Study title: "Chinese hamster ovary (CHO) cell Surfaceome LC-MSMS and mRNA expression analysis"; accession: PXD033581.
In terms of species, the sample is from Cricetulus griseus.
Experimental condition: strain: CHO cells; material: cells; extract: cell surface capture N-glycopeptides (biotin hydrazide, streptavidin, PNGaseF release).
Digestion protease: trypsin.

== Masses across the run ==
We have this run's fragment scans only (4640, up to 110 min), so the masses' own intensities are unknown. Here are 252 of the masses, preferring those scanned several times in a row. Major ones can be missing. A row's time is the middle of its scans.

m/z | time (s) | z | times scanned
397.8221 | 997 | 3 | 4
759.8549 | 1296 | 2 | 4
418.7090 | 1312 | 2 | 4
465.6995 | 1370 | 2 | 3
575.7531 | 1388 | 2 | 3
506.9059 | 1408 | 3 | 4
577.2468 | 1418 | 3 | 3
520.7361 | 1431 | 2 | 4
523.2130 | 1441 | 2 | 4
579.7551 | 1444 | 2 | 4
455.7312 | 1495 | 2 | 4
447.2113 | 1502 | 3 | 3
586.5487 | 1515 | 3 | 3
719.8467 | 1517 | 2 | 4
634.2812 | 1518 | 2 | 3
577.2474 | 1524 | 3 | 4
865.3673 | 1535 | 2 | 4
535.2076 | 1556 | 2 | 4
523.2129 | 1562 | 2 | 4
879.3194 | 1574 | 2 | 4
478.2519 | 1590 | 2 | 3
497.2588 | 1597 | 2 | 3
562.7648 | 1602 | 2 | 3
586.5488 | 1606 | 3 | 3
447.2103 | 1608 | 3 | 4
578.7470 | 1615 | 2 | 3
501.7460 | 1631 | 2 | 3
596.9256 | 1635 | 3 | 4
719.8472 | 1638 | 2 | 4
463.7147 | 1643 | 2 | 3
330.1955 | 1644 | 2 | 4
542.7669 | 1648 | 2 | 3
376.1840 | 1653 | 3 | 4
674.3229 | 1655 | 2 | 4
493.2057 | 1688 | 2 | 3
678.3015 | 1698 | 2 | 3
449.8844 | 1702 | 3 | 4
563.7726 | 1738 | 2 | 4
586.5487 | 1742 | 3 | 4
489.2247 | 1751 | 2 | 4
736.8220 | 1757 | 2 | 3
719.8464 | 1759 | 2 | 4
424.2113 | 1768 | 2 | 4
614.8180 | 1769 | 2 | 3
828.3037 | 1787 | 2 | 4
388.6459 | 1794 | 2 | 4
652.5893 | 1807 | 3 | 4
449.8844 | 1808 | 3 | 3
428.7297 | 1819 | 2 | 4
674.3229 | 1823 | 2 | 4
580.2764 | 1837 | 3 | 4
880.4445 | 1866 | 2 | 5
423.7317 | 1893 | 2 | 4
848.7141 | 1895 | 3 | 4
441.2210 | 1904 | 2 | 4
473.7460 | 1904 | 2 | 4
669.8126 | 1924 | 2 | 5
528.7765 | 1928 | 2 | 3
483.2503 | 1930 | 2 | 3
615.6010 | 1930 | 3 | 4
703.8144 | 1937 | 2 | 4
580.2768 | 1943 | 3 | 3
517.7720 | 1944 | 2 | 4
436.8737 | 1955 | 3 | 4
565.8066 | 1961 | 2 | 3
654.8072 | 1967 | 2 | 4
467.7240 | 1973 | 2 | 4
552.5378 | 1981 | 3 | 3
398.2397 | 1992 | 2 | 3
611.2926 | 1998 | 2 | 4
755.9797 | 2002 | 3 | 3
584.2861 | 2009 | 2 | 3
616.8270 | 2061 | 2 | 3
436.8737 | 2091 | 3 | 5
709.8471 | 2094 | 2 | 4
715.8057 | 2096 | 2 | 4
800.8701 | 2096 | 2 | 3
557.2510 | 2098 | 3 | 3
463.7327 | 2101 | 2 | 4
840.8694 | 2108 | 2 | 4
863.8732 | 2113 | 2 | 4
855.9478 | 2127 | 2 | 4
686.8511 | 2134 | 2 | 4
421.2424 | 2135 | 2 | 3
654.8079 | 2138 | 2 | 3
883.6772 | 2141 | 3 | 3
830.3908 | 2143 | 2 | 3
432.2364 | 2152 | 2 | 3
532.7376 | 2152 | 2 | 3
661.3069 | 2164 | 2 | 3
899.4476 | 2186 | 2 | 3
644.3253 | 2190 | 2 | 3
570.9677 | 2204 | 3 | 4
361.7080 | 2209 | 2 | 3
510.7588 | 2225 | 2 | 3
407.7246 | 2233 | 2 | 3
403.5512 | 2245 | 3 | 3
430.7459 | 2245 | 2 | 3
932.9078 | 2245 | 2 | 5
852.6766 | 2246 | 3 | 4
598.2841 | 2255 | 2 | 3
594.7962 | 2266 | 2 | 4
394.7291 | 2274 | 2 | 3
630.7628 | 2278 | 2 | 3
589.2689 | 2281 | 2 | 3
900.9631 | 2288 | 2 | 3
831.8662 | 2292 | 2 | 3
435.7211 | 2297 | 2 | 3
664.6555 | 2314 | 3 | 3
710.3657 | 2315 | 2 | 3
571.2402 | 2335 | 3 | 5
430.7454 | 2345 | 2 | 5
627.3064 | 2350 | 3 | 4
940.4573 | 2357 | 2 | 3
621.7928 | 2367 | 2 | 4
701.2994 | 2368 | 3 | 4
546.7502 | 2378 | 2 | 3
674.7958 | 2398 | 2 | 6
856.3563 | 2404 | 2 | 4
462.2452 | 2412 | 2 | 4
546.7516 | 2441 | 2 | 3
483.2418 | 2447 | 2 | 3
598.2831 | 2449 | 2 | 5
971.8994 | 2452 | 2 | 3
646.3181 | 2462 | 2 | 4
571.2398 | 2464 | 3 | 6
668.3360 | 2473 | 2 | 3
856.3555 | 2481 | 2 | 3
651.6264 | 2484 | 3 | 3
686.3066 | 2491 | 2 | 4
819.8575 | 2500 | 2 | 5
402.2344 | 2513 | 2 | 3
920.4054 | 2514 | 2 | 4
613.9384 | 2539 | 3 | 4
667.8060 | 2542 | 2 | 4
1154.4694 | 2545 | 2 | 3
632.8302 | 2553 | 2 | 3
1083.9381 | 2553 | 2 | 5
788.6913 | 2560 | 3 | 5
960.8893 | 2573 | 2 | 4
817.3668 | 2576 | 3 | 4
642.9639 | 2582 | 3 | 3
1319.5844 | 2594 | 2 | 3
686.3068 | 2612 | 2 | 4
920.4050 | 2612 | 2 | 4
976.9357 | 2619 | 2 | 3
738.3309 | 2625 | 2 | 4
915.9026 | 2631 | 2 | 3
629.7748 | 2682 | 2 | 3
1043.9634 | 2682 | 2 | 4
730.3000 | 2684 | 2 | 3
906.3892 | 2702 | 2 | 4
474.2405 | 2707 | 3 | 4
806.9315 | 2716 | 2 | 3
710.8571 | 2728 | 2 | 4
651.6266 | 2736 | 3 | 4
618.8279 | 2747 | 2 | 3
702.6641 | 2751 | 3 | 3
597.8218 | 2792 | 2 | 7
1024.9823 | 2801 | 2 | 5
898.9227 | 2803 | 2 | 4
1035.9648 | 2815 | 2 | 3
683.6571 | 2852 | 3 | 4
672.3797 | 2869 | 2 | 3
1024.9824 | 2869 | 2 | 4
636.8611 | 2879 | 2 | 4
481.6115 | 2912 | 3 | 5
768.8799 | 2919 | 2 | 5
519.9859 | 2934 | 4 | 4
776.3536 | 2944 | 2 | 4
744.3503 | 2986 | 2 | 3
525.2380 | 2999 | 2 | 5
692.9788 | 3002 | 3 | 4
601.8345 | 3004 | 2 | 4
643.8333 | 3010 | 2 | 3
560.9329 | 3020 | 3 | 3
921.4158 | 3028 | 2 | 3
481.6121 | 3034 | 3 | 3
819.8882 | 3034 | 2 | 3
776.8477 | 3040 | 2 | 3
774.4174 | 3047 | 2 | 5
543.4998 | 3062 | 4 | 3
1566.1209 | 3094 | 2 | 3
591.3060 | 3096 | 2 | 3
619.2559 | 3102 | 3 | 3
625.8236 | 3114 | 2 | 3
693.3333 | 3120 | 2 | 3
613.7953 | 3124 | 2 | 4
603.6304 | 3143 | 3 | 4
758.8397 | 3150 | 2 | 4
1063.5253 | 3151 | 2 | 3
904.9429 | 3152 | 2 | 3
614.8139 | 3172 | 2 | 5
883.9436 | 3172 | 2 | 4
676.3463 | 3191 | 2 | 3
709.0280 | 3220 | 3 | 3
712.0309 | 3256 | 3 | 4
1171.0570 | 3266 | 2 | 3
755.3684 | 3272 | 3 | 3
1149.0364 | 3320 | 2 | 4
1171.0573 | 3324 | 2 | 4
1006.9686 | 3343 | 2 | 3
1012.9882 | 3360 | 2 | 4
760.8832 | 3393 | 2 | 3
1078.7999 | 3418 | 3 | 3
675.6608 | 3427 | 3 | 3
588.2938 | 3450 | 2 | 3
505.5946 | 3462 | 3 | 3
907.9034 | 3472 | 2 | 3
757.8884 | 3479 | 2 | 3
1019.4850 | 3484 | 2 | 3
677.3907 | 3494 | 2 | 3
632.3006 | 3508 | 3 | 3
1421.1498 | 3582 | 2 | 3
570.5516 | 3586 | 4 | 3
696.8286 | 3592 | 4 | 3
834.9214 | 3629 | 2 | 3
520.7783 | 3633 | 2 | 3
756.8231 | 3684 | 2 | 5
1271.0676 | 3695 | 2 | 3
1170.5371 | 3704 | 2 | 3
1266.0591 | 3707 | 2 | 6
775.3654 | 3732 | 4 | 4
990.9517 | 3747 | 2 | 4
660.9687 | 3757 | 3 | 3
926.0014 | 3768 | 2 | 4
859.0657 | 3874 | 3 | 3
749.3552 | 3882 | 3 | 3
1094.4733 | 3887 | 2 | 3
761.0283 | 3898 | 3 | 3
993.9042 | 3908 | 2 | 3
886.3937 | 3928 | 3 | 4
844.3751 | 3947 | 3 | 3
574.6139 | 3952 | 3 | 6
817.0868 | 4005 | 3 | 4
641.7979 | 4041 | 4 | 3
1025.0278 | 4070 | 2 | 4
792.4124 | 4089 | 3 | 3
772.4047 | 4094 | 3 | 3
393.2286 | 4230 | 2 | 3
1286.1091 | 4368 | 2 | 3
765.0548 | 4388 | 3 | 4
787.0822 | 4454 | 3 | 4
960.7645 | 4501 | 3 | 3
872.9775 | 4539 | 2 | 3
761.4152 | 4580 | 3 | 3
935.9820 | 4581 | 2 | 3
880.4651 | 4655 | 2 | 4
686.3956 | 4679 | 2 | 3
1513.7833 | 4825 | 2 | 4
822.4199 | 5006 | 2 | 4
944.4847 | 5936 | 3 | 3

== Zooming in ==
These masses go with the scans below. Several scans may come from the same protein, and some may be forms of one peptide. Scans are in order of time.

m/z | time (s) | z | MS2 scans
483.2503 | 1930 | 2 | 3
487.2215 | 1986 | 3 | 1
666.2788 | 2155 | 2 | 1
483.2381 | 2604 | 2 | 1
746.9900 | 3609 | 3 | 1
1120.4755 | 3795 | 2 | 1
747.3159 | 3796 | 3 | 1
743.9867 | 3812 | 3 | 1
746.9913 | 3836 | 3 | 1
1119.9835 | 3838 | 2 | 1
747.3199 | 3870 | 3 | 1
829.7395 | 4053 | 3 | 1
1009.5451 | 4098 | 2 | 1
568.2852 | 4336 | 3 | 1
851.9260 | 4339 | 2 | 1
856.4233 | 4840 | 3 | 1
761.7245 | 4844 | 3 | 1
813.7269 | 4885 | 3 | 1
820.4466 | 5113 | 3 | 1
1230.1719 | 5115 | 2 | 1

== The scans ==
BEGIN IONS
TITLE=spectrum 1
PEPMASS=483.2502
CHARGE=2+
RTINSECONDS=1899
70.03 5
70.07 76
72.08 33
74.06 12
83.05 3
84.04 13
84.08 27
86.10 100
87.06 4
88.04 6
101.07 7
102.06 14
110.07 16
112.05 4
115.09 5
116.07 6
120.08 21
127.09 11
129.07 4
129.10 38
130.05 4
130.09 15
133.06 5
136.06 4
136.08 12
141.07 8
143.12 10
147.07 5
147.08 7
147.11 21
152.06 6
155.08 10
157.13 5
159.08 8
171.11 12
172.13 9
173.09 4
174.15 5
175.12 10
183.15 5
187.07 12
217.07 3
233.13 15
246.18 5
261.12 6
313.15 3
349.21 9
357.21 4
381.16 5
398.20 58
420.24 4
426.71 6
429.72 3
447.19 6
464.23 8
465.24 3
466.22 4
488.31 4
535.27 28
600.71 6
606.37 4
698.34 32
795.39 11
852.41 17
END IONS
Ions assigned:
147.11 y1 +K
349.21 y3 +TT
464.23 y4 +N[Deamidated]
535.27 y5 +A
698.34 y6 +Y
795.39 y7 +P
398.20 y7²⁺
852.41 y8 +G
426.71 y8²⁺
171.11 b2 +LG
129.10 y1-H2O
130.09 y1-NH3
143.12 a2
127.09 internal GP-CO
155.08 internal GP
159.08 internal AN[Deamidated]-CO
187.07 internal AN[Deamidated]
233.13 internal PY-CO
261.12 internal PY
447.19 internal PYAN[Deamidated]
70.07 immonium P
74.06 immonium T
84.08 immonium K-NH3
86.10 immonium L/I
136.08 immonium Y
Possible identities:
* LGPYAN[Deamidated]TTK | 99%
Source protein: Teneurin-2 (LOC113836627, A0A9J7H7M1)

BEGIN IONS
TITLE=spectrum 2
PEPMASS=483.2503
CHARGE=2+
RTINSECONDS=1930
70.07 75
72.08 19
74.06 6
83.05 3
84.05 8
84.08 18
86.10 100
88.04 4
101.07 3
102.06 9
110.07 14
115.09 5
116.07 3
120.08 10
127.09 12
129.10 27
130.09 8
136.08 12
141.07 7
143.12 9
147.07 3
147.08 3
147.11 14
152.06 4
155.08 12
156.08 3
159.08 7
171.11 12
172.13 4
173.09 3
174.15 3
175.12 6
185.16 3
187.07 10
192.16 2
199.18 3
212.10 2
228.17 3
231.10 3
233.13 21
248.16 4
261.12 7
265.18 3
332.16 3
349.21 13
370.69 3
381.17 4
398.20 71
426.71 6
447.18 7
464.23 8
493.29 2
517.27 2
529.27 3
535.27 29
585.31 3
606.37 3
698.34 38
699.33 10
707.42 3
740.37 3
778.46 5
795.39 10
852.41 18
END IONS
The same precursor as scan 1. The peaks in common include scan 1's y3, y4, y5, y6, y7, y7²⁺, y8 and y8²⁺.
Ions assigned:
147.11 y1 +K
248.16 y2 +T
349.21 y3 +T
464.23 y4 +N[Deamidated]
535.27 y5 +A
698.34 y6 +Y
795.39 y7 +P
398.20 y7²⁺
852.41 y8 +G
426.71 y8²⁺
171.11 b2 +LG
129.10 y1-H2O
130.09 y1-NH3
517.27 y5-H2O
143.12 a2
127.09 internal GP-CO
155.08 internal GP
159.08 internal AN[Deamidated]-CO
187.07 internal AN[Deamidated]
233.13 internal PY-CO
261.12 internal PY
332.16 internal PYA
70.07 immonium P
74.06 immonium T
84.08 immonium K-NH3
86.10 immonium L/I
136.08 immonium Y
Possible identities:
* LGPYAN[Deamidated]TTK | 99%
Source protein: Teneurin-2 (LOC113836627, A0A9J7H7M1)

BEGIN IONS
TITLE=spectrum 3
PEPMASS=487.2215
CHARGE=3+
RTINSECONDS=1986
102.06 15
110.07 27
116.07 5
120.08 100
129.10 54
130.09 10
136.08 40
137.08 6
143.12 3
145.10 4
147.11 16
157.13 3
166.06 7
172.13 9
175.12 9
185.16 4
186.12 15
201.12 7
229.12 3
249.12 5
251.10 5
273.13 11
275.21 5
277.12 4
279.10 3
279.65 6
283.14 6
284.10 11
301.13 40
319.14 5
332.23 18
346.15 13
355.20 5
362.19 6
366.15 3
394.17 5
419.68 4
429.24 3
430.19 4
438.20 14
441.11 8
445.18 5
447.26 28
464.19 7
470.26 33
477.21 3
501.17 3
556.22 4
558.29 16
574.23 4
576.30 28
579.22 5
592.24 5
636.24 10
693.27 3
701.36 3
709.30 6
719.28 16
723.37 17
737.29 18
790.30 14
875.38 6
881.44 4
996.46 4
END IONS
Ions assigned:
147.11 y1 +K
275.21 y2 +K
332.23 y3 +G
447.26 y4 +D
576.30 y5 +E
723.37 y6 +F
362.19 y6²⁺
881.44 y8 +GT
996.46 y9 +N[Deamidated]
301.13 b2 +YH
464.19 b3 +Y
579.22 b4 +N[Deamidated]
636.24 b5 +G
737.29 b6 +T
129.10 y1-H2O
130.09 y1-NH3
429.24 y4-H2O
558.29 y5-H2O
279.65 y5-H2O²⁺
719.28 b6-H2O
273.13 a2
709.30 a6
186.12 internal GK
249.12 internal TF
251.10 internal YN[Deamidated]-CO
277.12 internal FE
279.10 internal YN[Deamidated]
430.19 internal EDGK
102.06 immonium E
110.07 immonium H
120.08 immonium F
136.08 immonium Y
137.08 immonium Y isotope
Possible identities:
* YHYN[Deamidated]GTFEDGKK | 99%
Source protein: peptidylprolyl isomerase (Fkbp10, G3HLV1)

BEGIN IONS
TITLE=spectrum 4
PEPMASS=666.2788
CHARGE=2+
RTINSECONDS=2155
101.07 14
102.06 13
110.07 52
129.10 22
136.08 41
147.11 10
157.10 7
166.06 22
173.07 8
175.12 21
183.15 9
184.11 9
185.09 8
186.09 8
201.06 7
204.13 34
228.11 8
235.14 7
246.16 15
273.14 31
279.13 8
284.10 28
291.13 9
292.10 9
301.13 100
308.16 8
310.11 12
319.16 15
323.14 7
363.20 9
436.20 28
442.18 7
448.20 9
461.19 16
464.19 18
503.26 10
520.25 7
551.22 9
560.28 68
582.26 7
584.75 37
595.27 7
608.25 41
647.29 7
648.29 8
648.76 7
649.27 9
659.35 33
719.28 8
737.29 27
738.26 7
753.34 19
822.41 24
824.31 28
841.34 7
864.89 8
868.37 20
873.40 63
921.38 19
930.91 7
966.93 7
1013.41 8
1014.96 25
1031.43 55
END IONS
Compared with scan 3, the neutral mass is about 128.10 Da lighter. Shared peaks include scan 3's b2, b3, b6 and y1. Shifted by that mass: scan 3's y3 to 204.13 (y2 here), y4 to 319.16 (y3 here), y5 to 448.20 (y4 here), y6 to 595.27 (y5 here), y8 to 753.34 (y7 here).
Ions assigned:
147.11 y1 +K
204.13 y2 +G
319.16 y3 +D
448.20 y4 +E
595.27 y5 +F
753.34 y7 +GT
868.37 y8 +N[Deamidated]
1031.43 y9 +Y
584.75 y10²⁺ +H
301.13 b2 +YH
464.19 b3 +Y
737.29 b6 +N[Deamidated]GT
129.10 y1-H2O
310.11 b5-NH3²⁺
719.28 b6-H2O
273.14 a2
436.20 a3
102.06 immonium E
110.07 immonium H
136.08 immonium Y
Possible identities:
* YHYN[Deamidated]GTFEDGK | 99%
Source protein: peptidylprolyl isomerase (Fkbp10, G3HLV1)

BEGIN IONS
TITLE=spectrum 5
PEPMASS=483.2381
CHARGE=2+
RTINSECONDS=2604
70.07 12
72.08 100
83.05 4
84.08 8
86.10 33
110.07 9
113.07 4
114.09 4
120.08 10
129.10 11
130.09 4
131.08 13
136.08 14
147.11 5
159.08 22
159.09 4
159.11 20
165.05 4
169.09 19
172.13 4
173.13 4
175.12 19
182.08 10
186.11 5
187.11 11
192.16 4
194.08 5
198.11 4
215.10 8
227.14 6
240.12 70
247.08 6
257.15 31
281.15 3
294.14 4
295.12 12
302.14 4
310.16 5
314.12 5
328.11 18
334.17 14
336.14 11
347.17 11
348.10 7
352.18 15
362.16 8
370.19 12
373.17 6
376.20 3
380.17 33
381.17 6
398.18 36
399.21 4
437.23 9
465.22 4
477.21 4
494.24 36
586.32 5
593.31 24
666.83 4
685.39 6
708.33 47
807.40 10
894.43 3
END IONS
Ions assigned:
175.12 y1 +R
347.17 y3 +GN[Deamidated]
494.24 y4 +F
593.31 y5 +V
708.33 y6 +D
807.40 y7 +V
894.43 y8 +S
159.08 b2 +AS
373.17 b4 +VD
477.21 y4-NH3
131.08 a2
302.14 internal SVD
72.08 immonium V
120.08 immonium F
Possible identities:
* ASVDVFGN[Deamidated]R | 98%
Source protein: Protein FAM171A2 (I79_011594, G3HLK4)

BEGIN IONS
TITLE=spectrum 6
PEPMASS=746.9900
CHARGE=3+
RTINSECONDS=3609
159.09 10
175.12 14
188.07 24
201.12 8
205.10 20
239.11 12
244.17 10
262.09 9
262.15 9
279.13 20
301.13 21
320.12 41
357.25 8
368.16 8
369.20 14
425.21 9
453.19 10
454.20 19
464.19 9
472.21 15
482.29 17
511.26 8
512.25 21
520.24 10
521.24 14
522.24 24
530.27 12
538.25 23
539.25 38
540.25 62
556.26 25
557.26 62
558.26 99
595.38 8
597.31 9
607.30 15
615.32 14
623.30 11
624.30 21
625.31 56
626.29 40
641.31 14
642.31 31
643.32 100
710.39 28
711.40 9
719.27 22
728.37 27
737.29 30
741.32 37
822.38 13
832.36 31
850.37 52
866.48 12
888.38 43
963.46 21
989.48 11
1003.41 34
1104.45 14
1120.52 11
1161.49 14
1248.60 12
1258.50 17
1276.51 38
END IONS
Ions assigned:
175.12 y1 +R
262.15 y2 +S
425.21 y3 +Y
512.25 y4 +S
626.29 y5 +N
741.32 y6 +D
888.38 y7 +F
1003.41 y8 +D
1104.45 y9 +T
1161.49 y10 +G
1276.51 y11 +D
301.13 b2 +YH
464.19 b3 +Y
737.29 b6 +N[Deamidated]GT
850.37 b7 +L
963.46 b8 +L
1258.50 y11-H2O
719.27 b6-H2O
832.36 b7-H2O
822.38 a7
Possible identities:
* YHYN[Deamidated]GTLLDGTDFDNSYSR | 95%
Source protein: peptidylprolyl isomerase (Fkbp10, G3HLV1)

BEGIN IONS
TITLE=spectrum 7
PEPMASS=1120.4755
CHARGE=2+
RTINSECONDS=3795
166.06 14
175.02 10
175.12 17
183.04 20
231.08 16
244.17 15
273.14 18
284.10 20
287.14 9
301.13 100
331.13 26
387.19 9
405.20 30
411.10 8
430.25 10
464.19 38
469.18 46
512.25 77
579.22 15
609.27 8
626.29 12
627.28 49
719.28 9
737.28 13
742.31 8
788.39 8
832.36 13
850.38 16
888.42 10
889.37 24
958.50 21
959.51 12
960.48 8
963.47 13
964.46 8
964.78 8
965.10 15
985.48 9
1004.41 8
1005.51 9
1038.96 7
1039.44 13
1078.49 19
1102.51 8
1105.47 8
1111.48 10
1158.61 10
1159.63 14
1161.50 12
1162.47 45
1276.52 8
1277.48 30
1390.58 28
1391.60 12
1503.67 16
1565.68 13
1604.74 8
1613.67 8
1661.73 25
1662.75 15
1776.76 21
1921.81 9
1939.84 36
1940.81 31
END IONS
Against scan 6, this peptide measures about 0.99 Da heavier. Recurring here: that scan's b2, b3, b6, b7, b8, y1 and y4. Moved by the same mass: that scan's y5 to 627.28, y6 to 742.31, y7 to 889.37, y8 to 1004.41, y10 to 1162.47.
Ions assigned:
175.12 y1 +R
512.25 y4 +SYS
627.28 y5 +N[Deamidated]
742.31 y6 +D
889.37 y7 +F
1004.41 y8 +D
1162.47 y10 +GT
1277.48 y11 +D
1390.58 y12 +L
1503.67 y13 +L
1661.73 y15 +GT
1776.76 y16 +N[Deamidated]
1939.84 y17 +Y
1038.96 y18²⁺ +H
301.13 b2 +YH
464.19 b3 +Y
579.22 b4 +N[Deamidated]
737.28 b6 +GT
850.38 b7 +L
963.47 b8 +L
1078.49 b9 +D
1613.67 b14
609.27 y5-H2O
1921.81 y17-H2O
719.28 b6-H2O
832.36 b7-H2O
273.14 a2
1111.48 precursor-H2O²⁺
Possible identities:
* YHYN[Deamidated]GTLLDGTDFDN[Deamidated]SYSR | 99%
Source protein: peptidylprolyl isomerase (Fkbp10, G3HLV1)

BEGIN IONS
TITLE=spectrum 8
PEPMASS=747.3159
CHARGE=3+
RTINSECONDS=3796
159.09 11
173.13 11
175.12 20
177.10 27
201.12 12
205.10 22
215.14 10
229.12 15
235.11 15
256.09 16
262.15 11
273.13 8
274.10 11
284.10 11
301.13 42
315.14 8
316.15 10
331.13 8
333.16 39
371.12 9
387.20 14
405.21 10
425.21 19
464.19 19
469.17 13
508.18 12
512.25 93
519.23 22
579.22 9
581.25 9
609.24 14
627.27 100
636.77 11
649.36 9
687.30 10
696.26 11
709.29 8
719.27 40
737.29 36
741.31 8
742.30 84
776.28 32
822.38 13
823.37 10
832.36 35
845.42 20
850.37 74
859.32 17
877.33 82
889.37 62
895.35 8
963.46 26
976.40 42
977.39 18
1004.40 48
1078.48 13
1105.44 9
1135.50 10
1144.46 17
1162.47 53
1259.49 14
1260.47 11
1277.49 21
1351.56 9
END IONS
The same neutral mass as scan 7, in a different charge state and at about the same time. Shared peaks include that scan's y1, y4, y5, y6, y7, y8, y10 and y11.
Ions assigned:
175.12 y1 +R
262.15 y2 +S
425.21 y3 +Y
512.25 y4 +S
627.27 y5 +N[Deamidated]
742.30 y6 +D
889.37 y7 +F
1004.40 y8 +D
1105.44 y9 +T
1162.47 y10 +G
1277.49 y11 +D
301.13 b2 +YH
464.19 b3 +Y
579.22 b4 +N[Deamidated]
737.29 b6 +GT
850.37 b7 +L
963.46 b8 +L
1078.48 b9 +D
1135.50 b10 +G
1144.46 y10-H2O
1259.49 y11-H2O
1260.47 y11-NH3
719.27 b6-H2O
832.36 b7-H2O
273.13 a2
709.29 a6
822.38 a7
741.31 precursor-H2O³⁺
201.12 internal LD-CO
215.14 internal TL
229.12 internal LD
256.09 internal N[Deamidated]GT-H2O
274.10 internal N[Deamidated]GT
Possible identities:
* YHYN[Deamidated]GTLLDGTDFDN[Deamidated]SYSR | 98%
Source protein: peptidylprolyl isomerase (Fkbp10, G3HLV1)

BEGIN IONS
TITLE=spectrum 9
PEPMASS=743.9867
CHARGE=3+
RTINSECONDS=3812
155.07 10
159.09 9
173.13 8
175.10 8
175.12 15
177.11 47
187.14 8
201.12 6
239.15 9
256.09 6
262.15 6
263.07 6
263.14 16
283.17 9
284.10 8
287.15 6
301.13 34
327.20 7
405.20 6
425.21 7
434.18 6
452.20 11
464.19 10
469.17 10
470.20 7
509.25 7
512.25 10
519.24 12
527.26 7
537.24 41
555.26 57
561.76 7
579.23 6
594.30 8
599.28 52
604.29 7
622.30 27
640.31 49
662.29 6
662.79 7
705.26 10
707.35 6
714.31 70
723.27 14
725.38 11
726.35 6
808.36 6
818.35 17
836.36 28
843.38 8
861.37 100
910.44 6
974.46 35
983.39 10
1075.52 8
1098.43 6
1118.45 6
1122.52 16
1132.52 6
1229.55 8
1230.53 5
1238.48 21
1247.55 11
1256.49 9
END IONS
Ions assigned:
175.12 y1 +R
262.15 y2 +S
425.21 y3 +Y
512.25 y4 +S
599.28 y5 +S
714.31 y6 +D
861.37 y7 +F
974.46 y8 +L
1075.52 y9 +T
1132.52 y10 +G
1247.55 y11 +D
301.13 b2 +YH
464.19 b3 +Y
579.23 b4 +N[Deamidated]
723.27 b6 +GS
836.36 b7 +L
983.39 b8 +M[Oxidation]
1098.43 b9 +D
1256.49 b11 +GT
1229.55 y11-H2O
1230.53 y11-NH3
705.26 b6-H2O
818.35 b7-H2O
1238.48 b11-H2O
808.36 a7
173.13 internal SL-CO
201.12 internal SL
263.07 internal M[Oxidation]D
Possible identities:
* YHYN[Deamidated]GSLM[Oxidation]DGTLFDSSYSR | 98%
Source protein: peptidylprolyl isomerase (Fkbp10, G3HLV1)

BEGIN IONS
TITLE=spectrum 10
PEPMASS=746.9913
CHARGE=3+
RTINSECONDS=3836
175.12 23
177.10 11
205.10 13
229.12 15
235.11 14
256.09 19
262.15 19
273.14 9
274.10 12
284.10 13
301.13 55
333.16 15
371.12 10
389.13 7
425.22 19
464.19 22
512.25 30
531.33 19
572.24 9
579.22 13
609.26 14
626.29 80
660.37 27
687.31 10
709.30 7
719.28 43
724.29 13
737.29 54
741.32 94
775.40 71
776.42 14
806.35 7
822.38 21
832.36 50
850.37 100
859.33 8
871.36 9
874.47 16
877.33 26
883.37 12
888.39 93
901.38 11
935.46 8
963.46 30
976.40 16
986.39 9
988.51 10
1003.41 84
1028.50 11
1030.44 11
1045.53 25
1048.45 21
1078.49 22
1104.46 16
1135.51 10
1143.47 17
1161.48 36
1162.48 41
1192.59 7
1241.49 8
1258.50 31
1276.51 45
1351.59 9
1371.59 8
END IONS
The same precursor as scan 6, but 4 min later. The peaks in common include that scan's y4, y5, y6, y7, y8, y9, y10 and y11.
Ions assigned:
175.12 y1 +R
262.15 y2 +S
425.22 y3 +Y
512.25 y4 +S
626.29 y5 +N
741.32 y6 +D
888.39 y7 +F
1003.41 y8 +D
1104.46 y9 +T
1161.48 y10 +G
1276.51 y11 +D
301.13 b2 +YH
464.19 b3 +Y
579.22 b4 +N[Deamidated]
737.29 b6 +GT
850.37 b7 +L
963.46 b8 +L
1078.49 b9 +D
1135.51 b10 +G
1351.59 b12 +TD
724.29 y6-NH3
871.36 y7-NH3
986.39 y8-NH3
1143.47 y10-H2O
572.24 y10-H2O²⁺
1258.50 y11-H2O
1371.59 y12-H2O
719.28 b6-H2O
832.36 b7-H2O
273.14 a2
709.30 a6
822.38 a7
935.46 a8
229.12 internal LD
256.09 internal N[Deamidated]GT-H2O
274.10 internal N[Deamidated]GT
389.13 internal DGTD
1162.48 y10 isotope
Possible identities:
* YHYN[Deamidated]GTLLDGTDFDNSYSR | 98%
Source protein: peptidylprolyl isomerase (Fkbp10, G3HLV1)

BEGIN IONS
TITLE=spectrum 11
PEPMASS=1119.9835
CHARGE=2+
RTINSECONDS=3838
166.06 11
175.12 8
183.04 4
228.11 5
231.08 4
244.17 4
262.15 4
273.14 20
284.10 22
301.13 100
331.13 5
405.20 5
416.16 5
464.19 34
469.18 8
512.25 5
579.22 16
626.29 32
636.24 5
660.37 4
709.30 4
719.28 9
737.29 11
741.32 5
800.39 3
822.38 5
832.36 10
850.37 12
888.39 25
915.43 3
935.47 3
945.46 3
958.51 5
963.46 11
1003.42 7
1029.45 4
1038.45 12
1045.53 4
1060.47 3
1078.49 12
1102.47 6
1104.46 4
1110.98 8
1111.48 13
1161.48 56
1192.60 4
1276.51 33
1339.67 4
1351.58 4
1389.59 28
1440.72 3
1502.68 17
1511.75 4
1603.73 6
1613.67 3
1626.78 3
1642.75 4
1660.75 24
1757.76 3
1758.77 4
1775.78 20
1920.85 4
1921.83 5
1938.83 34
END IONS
The same neutral mass as scan 10, at another charge and at about the same time. Shared peaks include that scan's y4, y5, y6, y7, y8, y9, y10 and y11.
Ions assigned:
175.12 y1 +R
262.15 y2 +S
512.25 y4 +SY
626.29 y5 +N
741.32 y6 +D
888.39 y7 +F
1003.42 y8 +D
1104.46 y9 +T
1161.48 y10 +G
1276.51 y11 +D
1389.59 y12 +L
1502.68 y13 +L
1603.73 y14 +T
1660.75 y15 +G
1775.78 y16 +N[Deamidated]
1938.83 y17 +Y
1038.45 y18²⁺ +H
301.13 b2 +YH
464.19 b3 +Y
579.22 b4 +N[Deamidated]
636.24 b5 +G
737.29 b6 +T
850.37 b7 +L
963.46 b8 +L
1078.49 b9 +D
1351.58 b12 +GTD
1613.67 b14 +FD
1642.75 y15-H2O
1757.76 y16-H2O
1029.45 y18-H2O²⁺
719.28 b6-H2O
832.36 b7-H2O
1060.47 b9-H2O
273.14 a2
709.30 a6
822.38 a7
935.47 a8
1110.98 precursor-H2O²⁺
416.16 internal HYN[Deamidated]
1111.48 precursor-H2O²⁺ isotope
1758.77 y16-H2O isotope
Possible identities:
* YHYN[Deamidated]GTLLDGTDFDNSYSR | 99%
Source protein: peptidylprolyl isomerase (Fkbp10, G3HLV1)

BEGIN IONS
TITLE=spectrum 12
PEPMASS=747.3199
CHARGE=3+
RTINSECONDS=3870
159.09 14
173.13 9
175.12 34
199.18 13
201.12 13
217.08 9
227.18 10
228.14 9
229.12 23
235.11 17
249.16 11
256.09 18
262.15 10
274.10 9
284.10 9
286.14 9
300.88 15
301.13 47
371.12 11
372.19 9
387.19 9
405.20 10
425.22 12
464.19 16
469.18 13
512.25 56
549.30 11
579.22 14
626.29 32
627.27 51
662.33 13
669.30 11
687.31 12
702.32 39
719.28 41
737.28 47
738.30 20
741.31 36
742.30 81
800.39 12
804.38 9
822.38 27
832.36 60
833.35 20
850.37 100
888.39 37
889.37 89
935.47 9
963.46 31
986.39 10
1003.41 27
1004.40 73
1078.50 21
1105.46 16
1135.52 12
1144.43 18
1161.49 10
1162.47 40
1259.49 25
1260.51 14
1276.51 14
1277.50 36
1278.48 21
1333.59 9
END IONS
The same neutral mass as scan 7, at another charge. Shared peaks include scan 7's y1, y4, y5, y6, y7, y8, y10 and y11.
Ions assigned:
175.12 y1 +R
262.15 y2 +S
425.22 y3 +Y
512.25 y4 +S
627.27 y5 +N[Deamidated]
742.30 y6 +D
889.37 y7 +F
1004.40 y8 +D
1105.46 y9 +T
1162.47 y10 +G
1277.50 y11 +D
301.13 b2 +YH
464.19 b3 +Y
579.22 b4 +N[Deamidated]
737.28 b6 +GT
850.37 b7 +L
963.46 b8 +L
1078.50 b9 +D
1135.52 b10 +G
986.39 y8-H2O
1259.49 y11-H2O
719.28 b6-H2O
832.36 b7-H2O
833.35 b7-NH3
1333.59 b12-H2O
822.38 a7
741.31 precursor-H2O³⁺
199.18 internal LL-CO
201.12 internal LD-CO
217.08 internal TD
227.18 internal LL
229.12 internal LD
256.09 internal N[Deamidated]GT-H2O
274.10 internal N[Deamidated]GT
286.14 internal LDG
Possible identities:
* YHYN[Deamidated]GTLLDGTDFDN[Deamidated]SYSR | 98%
Source protein: peptidylprolyl isomerase (Fkbp10, G3HLV1)

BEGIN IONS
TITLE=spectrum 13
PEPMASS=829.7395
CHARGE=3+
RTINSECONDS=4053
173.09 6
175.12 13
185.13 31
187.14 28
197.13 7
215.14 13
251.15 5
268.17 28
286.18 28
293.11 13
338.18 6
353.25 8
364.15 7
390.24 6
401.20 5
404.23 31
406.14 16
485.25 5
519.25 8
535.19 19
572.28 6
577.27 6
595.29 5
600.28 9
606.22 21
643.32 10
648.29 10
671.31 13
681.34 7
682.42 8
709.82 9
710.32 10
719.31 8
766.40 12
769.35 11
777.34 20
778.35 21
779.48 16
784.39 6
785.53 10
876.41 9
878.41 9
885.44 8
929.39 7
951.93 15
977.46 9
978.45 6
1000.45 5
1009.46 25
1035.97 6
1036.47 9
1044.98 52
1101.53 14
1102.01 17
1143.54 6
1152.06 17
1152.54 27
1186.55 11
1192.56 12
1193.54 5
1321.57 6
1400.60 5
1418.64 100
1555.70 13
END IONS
Ions assigned:
175.12 y1 +R
404.23 y4 +GTA
519.25 y5 +N[Deamidated]
648.29 y6 +E
777.34 y7 +E
876.41 y8 +V
977.46 y9 +T
1192.56 y11 +SQ
1321.57 y12 +E
1418.64 y13 +P
709.82 y13²⁺
1555.70 y14 +H
778.35 y14²⁺
878.41 y16²⁺ +SL
951.93 y17²⁺ +F
1009.46 y18²⁺ +D
1044.98 y19²⁺ +A
1101.53 y20²⁺ +L
1152.06 y21²⁺ +T
185.13 b2 +LA
286.18 b3 +T
769.35 y14-H2O²⁺
1000.45 y18-H2O²⁺
1035.97 y19-H2O²⁺
1036.47 y19-NH3²⁺
1143.54 y21-NH3²⁺
268.17 b3-H2O
173.09 internal AT
187.14 internal TL-CO
197.13 internal TL-H2O
215.14 internal TL
251.15 internal LH
338.18 internal SLH
401.20 internal TLAD
485.25 internal FSLH
Possible identities:
* LATLADFSLHPESQTVEEN[Deamidated]GTAR | 99%
Source protein: Immunoglobulin superfamily, DCC subclass, member 4 (Igdcc4, A0A8C2LKN5)

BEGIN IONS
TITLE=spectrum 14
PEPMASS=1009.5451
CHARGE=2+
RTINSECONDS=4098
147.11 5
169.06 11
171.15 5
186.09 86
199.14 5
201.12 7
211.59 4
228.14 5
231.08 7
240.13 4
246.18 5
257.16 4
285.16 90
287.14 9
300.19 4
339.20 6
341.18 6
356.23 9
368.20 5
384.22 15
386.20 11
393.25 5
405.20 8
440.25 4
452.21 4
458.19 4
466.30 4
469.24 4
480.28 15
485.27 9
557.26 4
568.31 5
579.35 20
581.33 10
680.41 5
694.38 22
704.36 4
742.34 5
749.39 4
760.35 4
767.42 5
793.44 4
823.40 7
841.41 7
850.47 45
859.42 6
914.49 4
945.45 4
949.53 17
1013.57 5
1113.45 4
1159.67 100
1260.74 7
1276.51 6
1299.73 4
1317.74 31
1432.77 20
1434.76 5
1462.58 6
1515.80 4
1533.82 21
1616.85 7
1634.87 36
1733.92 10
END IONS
Ions assigned:
147.11 y1 +K
246.18 y2 +V
393.25 y3 +F
480.28 y4 +S
579.35 y5 +V
694.38 y6 +N[Deamidated]
793.44 y7 +V
850.47 y8 +G
949.53 y9 +V
1159.67 y11 +PL
1317.74 y13 +GT
1432.77 y14 +D
1533.82 y15 +T
767.42 y15²⁺
1634.87 y16 +T
1733.92 y17 +V
186.09 b2 +GQ
285.16 b3 +V
384.22 b4 +V
485.27 b5 +T
859.42 b9
1299.73 y13-H2O
1515.80 y15-H2O
1616.85 y16-H2O
169.06 b2-NH3
568.31 b6-H2O
841.41 b9-H2O
257.16 a3
356.23 a4
171.15 internal VV-CO
199.14 internal VV
201.12 internal VT
228.14 internal QV
300.19 internal VVT
466.30 internal PLVGV
581.33 internal PLVGVN[Deamidated]
Possible identities:
* GQVVTTDGTPLVGVN[Deamidated]VSFVK | 99%
Source protein: Teneurin-2 (LOC113836627, A0A9J7H7M1)

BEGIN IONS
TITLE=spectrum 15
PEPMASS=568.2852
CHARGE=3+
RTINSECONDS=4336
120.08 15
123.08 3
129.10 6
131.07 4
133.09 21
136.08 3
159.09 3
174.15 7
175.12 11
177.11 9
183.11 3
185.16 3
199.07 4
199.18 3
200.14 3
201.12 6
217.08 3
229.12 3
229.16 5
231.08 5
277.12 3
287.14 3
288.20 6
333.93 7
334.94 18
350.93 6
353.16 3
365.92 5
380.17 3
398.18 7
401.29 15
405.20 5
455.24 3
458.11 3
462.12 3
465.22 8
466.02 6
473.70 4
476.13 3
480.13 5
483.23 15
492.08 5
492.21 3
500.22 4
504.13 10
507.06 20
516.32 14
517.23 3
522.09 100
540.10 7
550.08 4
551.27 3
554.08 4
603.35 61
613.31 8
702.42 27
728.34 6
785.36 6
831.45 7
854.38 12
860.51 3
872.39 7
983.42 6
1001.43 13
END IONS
Ions assigned:
175.12 y1 +R
288.20 y2 +L
401.29 y3 +L
516.32 y4 +D
603.35 y5 +S
702.42 y6 +V
831.45 y7 +E
353.16 b4
500.22 b5 +F
613.31 b6 +L
728.34 b7 +N[Deamidated]
785.36 b8 +G
872.39 b9 +S
1001.43 b10 +E
854.38 b9-H2O
983.42 b10-H2O
492.21 b10-H2O²⁺
455.24 internal HGFL
120.08 immonium F
Possible identities:
* GTHGFLN[Deamidated]GSEVSDLLR | 99%
Source protein: RIKEN cDNA D630045J12 gene (Kiaa1549, A0A8C2N5P0)

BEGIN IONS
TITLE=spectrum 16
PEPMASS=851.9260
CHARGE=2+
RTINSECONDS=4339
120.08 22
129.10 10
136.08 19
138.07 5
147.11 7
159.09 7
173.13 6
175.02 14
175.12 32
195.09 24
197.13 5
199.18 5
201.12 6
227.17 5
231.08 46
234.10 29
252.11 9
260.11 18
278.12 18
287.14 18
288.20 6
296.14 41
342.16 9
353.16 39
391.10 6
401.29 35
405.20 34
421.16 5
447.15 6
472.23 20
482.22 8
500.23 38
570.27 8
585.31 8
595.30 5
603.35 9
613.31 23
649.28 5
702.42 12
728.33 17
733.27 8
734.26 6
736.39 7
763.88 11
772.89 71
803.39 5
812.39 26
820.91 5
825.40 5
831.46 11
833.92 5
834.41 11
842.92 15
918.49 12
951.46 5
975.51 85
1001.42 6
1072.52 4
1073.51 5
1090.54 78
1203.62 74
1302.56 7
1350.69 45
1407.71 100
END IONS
The same neutral mass as scan 15, in a different charge state and at about the same time. Shared peaks include that scan's b7, b10, y1, y2, y3, y5, y6 and y7.
Ions assigned:
175.12 y1 +R
288.20 y2 +L
401.29 y3 +L
603.35 y5 +SD
702.42 y6 +V
831.46 y7 +E
918.49 y8 +S
975.51 y9 +G
1090.54 y10 +N[Deamidated]
1203.62 y11 +L
1350.69 y12 +F
1407.71 y13 +G
772.89 y14²⁺ +H
296.14 b3 +GTH
353.16 b4 +G
500.23 b5 +F
613.31 b6 +L
728.33 b7 +N[Deamidated]
1001.42 b10 +GSE
1302.56 b13 +VSD
1072.52 y10-H2O
1073.51 y10-NH3
763.88 y14-H2O²⁺
278.12 b3-H2O
482.22 b5-H2O
595.30 b6-H2O
472.23 a5
585.31 a6
842.92 precursor-H2O²⁺
195.09 internal HG
199.18 internal LL-CO
227.17 internal LL
342.16 internal HGF
120.08 immonium F
Possible identities:
* GTHGFLN[Deamidated]GSEVSDLLR | 99%
Source protein: RIKEN cDNA D630045J12 gene (Kiaa1549, A0A8C2N5P0)

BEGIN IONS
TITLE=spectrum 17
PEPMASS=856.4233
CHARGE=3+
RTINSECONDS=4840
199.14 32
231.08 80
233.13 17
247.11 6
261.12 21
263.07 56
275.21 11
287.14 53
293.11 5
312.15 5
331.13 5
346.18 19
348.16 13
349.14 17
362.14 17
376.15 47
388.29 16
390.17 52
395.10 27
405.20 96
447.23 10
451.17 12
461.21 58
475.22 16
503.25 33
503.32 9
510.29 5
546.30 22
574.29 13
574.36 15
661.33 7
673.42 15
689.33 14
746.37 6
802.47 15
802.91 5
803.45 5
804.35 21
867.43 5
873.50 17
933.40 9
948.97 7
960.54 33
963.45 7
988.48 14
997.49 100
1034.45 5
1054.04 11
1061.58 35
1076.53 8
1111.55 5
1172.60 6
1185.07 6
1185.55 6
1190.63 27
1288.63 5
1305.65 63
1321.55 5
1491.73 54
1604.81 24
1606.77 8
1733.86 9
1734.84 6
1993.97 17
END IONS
Ions assigned:
275.21 y2 +KK
388.29 y3 +L
503.32 y4 +D
574.36 y5 +A
673.42 y6 +V
802.47 y7 +E
873.50 y8 +A
960.54 y9 +S
1061.58 y10 +T
1190.63 y11 +E
1305.65 y12 +N[Deamidated]
1491.73 y13 +W
746.37 y13²⁺
1604.81 y14 +L
802.91 y14²⁺
1733.86 y15 +E
867.43 y15²⁺
948.97 y16²⁺ +Y
1993.97 y17 +P
997.49 y17²⁺
1054.04 y18²⁺ +I
1111.55 y19²⁺ +D
1185.07 y20²⁺ +M[Oxidation]
199.14 b2 +VV
346.18 b3 +M[Oxidation]
461.21 b4 +D
574.29 b5 +I
963.45 b8 +PYE
1076.53 b9 +L
1288.63 y12-NH3
988.48 y17-H2O²⁺
510.29 b5-CH4SO
546.30 a5
233.13 internal PY-CO
247.11 internal VM[Oxidation]
261.12 internal PY
263.07 internal M[Oxidation]D
293.11 internal YE
362.14 internal VM[Oxidation]D
376.15 internal M[Oxidation]DI
390.17 internal PYE
503.25 internal IPYE
689.33 internal PYELW
804.35 internal PYELWN[Deamidated]
Possible identities:
* VVM[Oxidation]DIPYELWN[Deamidated]ETSAEVADLKK | 99%
Source protein: Protein canopy homolog 3 (Cnpy3, A0A061IPQ3)

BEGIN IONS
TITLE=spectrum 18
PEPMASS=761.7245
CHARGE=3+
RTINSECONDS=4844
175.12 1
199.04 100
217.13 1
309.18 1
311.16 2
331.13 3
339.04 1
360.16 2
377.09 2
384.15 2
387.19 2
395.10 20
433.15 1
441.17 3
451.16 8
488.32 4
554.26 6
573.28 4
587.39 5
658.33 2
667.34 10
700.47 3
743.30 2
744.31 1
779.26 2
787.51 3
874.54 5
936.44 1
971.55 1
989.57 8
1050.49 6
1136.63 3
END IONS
Ions assigned:
175.12 y1 +R
488.32 y4 +SLI
587.39 y5 +V
700.47 y6 +L
787.51 y7 +S
874.54 y8 +S
989.57 y9 +N[Deamidated]
1136.63 y10 +F
441.17 b4
554.26 b5 +I
667.34 b6 +I
936.44 b9 +PGD
1050.49 b10 +N
971.55 y9-H2O
360.16 internal PFN[Deamidated]
384.15 internal PGDN
Possible identities:
* DSTHIIPGDNPFN[Deamidated]SSLVSLIR | 99%
Source protein: Teneurin-2 (LOC113836627, A0A9J7H7M1)

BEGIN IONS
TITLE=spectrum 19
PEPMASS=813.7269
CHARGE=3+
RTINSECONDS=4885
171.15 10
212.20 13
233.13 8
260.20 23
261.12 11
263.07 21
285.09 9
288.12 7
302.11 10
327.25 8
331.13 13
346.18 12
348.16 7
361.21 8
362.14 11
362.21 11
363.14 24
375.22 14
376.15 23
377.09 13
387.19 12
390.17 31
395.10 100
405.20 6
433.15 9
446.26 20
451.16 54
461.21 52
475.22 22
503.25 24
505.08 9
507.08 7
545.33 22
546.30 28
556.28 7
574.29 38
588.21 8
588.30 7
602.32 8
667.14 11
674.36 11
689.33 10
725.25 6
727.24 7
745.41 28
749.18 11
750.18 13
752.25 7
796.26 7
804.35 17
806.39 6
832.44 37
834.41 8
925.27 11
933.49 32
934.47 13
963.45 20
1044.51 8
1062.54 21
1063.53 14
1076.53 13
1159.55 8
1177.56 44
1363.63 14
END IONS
Compared with scan 17, the neutral mass is about 128.09 Da lighter. Recurring here: scan 17's b3, b4, b5, b8 and b9. Shifted by that mass: scan 17's y3 to 260.20 (y2 here), y4 to 375.22 (y3 here), y5 to 446.26 (y4 here), y6 to 545.33 (y5 here), y7 to 674.36 (y6 here).
Ions assigned:
260.20 y2 +LK
375.22 y3 +D
446.26 y4 +A
545.33 y5 +V
674.36 y6 +E
745.41 y7 +A
832.44 y8 +S
933.49 y9 +T
1062.54 y10 +E
1177.56 y11 +N[Deamidated]
1363.63 y12 +W
346.18 b3 +VVM[Oxidation]
461.21 b4 +D
574.29 b5 +I
834.41 b7 +PY
963.45 b8 +E
1076.53 b9 +L
1044.51 y10-H2O
1159.55 y11-H2O
556.28 b5-H2O
171.15 a2
546.30 a5
233.13 internal PY-CO
261.12 internal PY
263.07 internal M[Oxidation]D
288.12 internal SAE
302.11 internal WN[Deamidated]
362.14 internal VM[Oxidation]D
376.15 internal M[Oxidation]DI
390.17 internal PYE
433.15 internal N[Deamidated]ETS
475.22 internal VM[Oxidation]DI
503.25 internal IPYE
689.33 internal PYELW
804.35 internal PYELWN[Deamidated]
Possible identities:
* VVM[Oxidation]DIPYELWN[Deamidated]ETSAEVADLK | 99%
Source protein: Protein canopy homolog 3 (Cnpy3, A0A061IPQ3)

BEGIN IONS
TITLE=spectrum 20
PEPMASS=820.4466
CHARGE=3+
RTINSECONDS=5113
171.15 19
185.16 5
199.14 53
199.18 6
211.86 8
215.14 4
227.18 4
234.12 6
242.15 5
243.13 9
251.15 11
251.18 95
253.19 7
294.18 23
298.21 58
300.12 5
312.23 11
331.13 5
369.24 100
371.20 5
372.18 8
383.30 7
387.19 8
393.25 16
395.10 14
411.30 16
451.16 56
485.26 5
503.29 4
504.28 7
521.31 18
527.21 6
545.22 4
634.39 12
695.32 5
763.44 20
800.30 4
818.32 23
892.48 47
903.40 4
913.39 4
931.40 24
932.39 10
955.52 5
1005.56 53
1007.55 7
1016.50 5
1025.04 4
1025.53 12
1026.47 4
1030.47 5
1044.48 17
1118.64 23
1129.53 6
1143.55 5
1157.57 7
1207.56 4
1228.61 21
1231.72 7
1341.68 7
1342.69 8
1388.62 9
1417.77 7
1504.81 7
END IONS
Ions assigned:
294.18 y2 +FK
393.25 y3 +V
521.31 y4 +Q
634.39 y5 +L
763.44 y6 +E
892.48 y7 +E
1005.56 y8 +L
503.29 y8²⁺
1118.64 y9 +I
1231.72 y10 +L
1417.77 y12 +GE
1504.81 y13 +S
1025.04 y19²⁺
199.14 b2 +VV
298.21 b3 +V
411.30 b4 +L
955.52 b10
1228.61 b13 +SGE
1341.68 b14 +L
504.28 y4-NH3
1016.50 y19-NH3²⁺
1025.53 b11-NH3
171.15 a2
383.30 a4
199.18 internal LI-CO
215.14 internal EL-CO
227.18 internal LI
242.15 internal LQ
243.13 internal EL
300.12 internal PSN[Deamidated]
312.23 internal VVL
372.18 internal LEE
485.26 internal ILEE
545.22 internal PSN[Deamidated]SSA
1342.69 b14 isotope
Possible identities:
* VVVLPSN[Deamidated]SSASGELILEELQVFK | 90%
Source protein: Semaphorin-3C (Sema3c, A0A8C2MAL7)

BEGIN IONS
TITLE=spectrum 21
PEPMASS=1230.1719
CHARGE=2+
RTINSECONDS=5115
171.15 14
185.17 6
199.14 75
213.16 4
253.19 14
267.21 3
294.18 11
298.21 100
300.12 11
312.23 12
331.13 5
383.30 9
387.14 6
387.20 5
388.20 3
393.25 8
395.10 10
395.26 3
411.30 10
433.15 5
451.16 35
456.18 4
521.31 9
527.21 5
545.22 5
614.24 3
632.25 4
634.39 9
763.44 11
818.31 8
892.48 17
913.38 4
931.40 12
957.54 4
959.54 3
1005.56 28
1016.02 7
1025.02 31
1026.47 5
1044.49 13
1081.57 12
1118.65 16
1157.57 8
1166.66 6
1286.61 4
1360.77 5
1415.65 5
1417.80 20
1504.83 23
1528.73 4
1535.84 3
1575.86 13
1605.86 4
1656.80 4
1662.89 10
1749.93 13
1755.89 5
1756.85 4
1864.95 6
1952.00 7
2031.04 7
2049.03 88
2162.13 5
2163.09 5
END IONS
The same neutral mass as scan 20, in a different charge state and at about the same time. Shared peaks include scan 20's y5, y6, y7, y8, y9, y12, y13 and y19²⁺.
Ions assigned:
294.18 y2 +FK
393.25 y3 +V
521.31 y4 +Q
634.39 y5 +L
763.44 y6 +E
892.48 y7 +E
1005.56 y8 +L
1118.65 y9 +I
1360.77 y11 +EL
1417.80 y12 +G
1504.83 y13 +S
1575.86 y14 +A
1662.89 y15 +S
1749.93 y16 +S
1864.95 y17 +N[Deamidated]
1952.00 y18 +S
2049.03 y19 +P
1025.02 y19²⁺
2162.13 y20 +L
1081.57 y20²⁺
199.14 b2 +VV
298.21 b3 +V
411.30 b4 +L
2031.04 y19-H2O
1016.02 y19-H2O²⁺
171.15 a2
383.30 a4
185.17 internal VL-CO
213.16 internal VL
300.12 internal PSN[Deamidated]
312.23 internal VVL
545.22 internal PSN[Deamidated]SSA
Possible identities:
* VVVLPSN[Deamidated]SSASGELILEELQVFK | 99%
Source protein: Semaphorin-3C (Sema3c, A0A8C2MAL7)

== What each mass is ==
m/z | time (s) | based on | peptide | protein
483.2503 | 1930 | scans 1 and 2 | LGPYAN[Deamidated]TTK | Teneurin-2 (A0A9J7H7M1)
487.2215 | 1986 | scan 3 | YHYN[Deamidated]GTFEDGKK | Fkbp10
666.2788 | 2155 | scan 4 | YHYN[Deamidated]GTFEDGK | Fkbp10
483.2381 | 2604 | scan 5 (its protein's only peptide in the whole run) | ASVDVFGN[Deamidated]R | Protein FAM171A2 (G3HLK4) (rests on one peptide)
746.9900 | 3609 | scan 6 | YHYN[Deamidated]GTLLDGTDFDNSYSR | Fkbp10
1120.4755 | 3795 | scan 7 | YHYN[Deamidated]GTLLDGTDFDN[Deamidated]SYSR | Fkbp10
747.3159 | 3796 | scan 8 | YHYN[Deamidated]GTLLDGTDFDN[Deamidated]SYSR | Fkbp10
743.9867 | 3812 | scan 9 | YHYN[Deamidated]GSLM[Oxidation]DGTLFDSSYSR | Fkbp10
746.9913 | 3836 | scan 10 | YHYN[Deamidated]GTLLDGTDFDNSYSR | Fkbp10
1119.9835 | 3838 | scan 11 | YHYN[Deamidated]GTLLDGTDFDNSYSR | Fkbp10
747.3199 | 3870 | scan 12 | YHYN[Deamidated]GTLLDGTDFDN[Deamidated]SYSR | Fkbp10
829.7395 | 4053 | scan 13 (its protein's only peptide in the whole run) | LATLADFSLHPESQTVEEN[Deamidated]GTAR | Igdcc4 (rests on one peptide)
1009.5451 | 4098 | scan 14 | GQVVTTDGTPLVGVN[Deamidated]VSFVK | Teneurin-2 (A0A9J7H7M1)
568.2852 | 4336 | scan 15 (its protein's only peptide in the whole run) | GTHGFLN[Deamidated]GSEVSDLLR | RIKEN cDNA D630045J12 gene (A0A8C2N5P0) (rests on one peptide)
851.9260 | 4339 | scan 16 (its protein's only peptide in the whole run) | GTHGFLN[Deamidated]GSEVSDLLR | RIKEN cDNA D630045J12 gene (A0A8C2N5P0) (rests on one peptide)
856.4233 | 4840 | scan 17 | VVM[Oxidation]DIPYELWN[Deamidated]ETSAEVADLKK | Cnpy3
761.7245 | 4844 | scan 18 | DSTHIIPGDNPFN[Deamidated]SSLVSLIR | Teneurin-2 (A0A9J7H7M1)
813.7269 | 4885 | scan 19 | VVM[Oxidation]DIPYELWN[Deamidated]ETSAEVADLK | Cnpy3
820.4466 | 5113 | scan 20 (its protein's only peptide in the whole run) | VVVLPSN[Deamidated]SSASGELILEELQVFK | Sema3c (rests on one peptide)
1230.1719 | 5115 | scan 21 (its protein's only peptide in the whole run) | VVVLPSN[Deamidated]SSASGELILEELQVFK | Sema3c (rests on one peptide)

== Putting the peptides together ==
- Scans 1, 2, 14 and 18: 3 peptides of Teneurin-2 (LOC113836627, A0A9J7H7M1). These scans cover residues 872-912 and 2151-2159 of its 2733 residues.
- Scans 3, 4, 6, 7, 8, 9, 10, 11 and 12: 4 peptides of peptidylprolyl isomerase (Fkbp10, G3HLV1). These scans cover residues 66-77, 178-196 and 290-308 of its 581 residues.
- Scans 17 and 19: 2 peptides of Protein canopy homolog 3 (Cnpy3, A0A061IPQ3). These scans cover residues 142-163 of its 274 residues.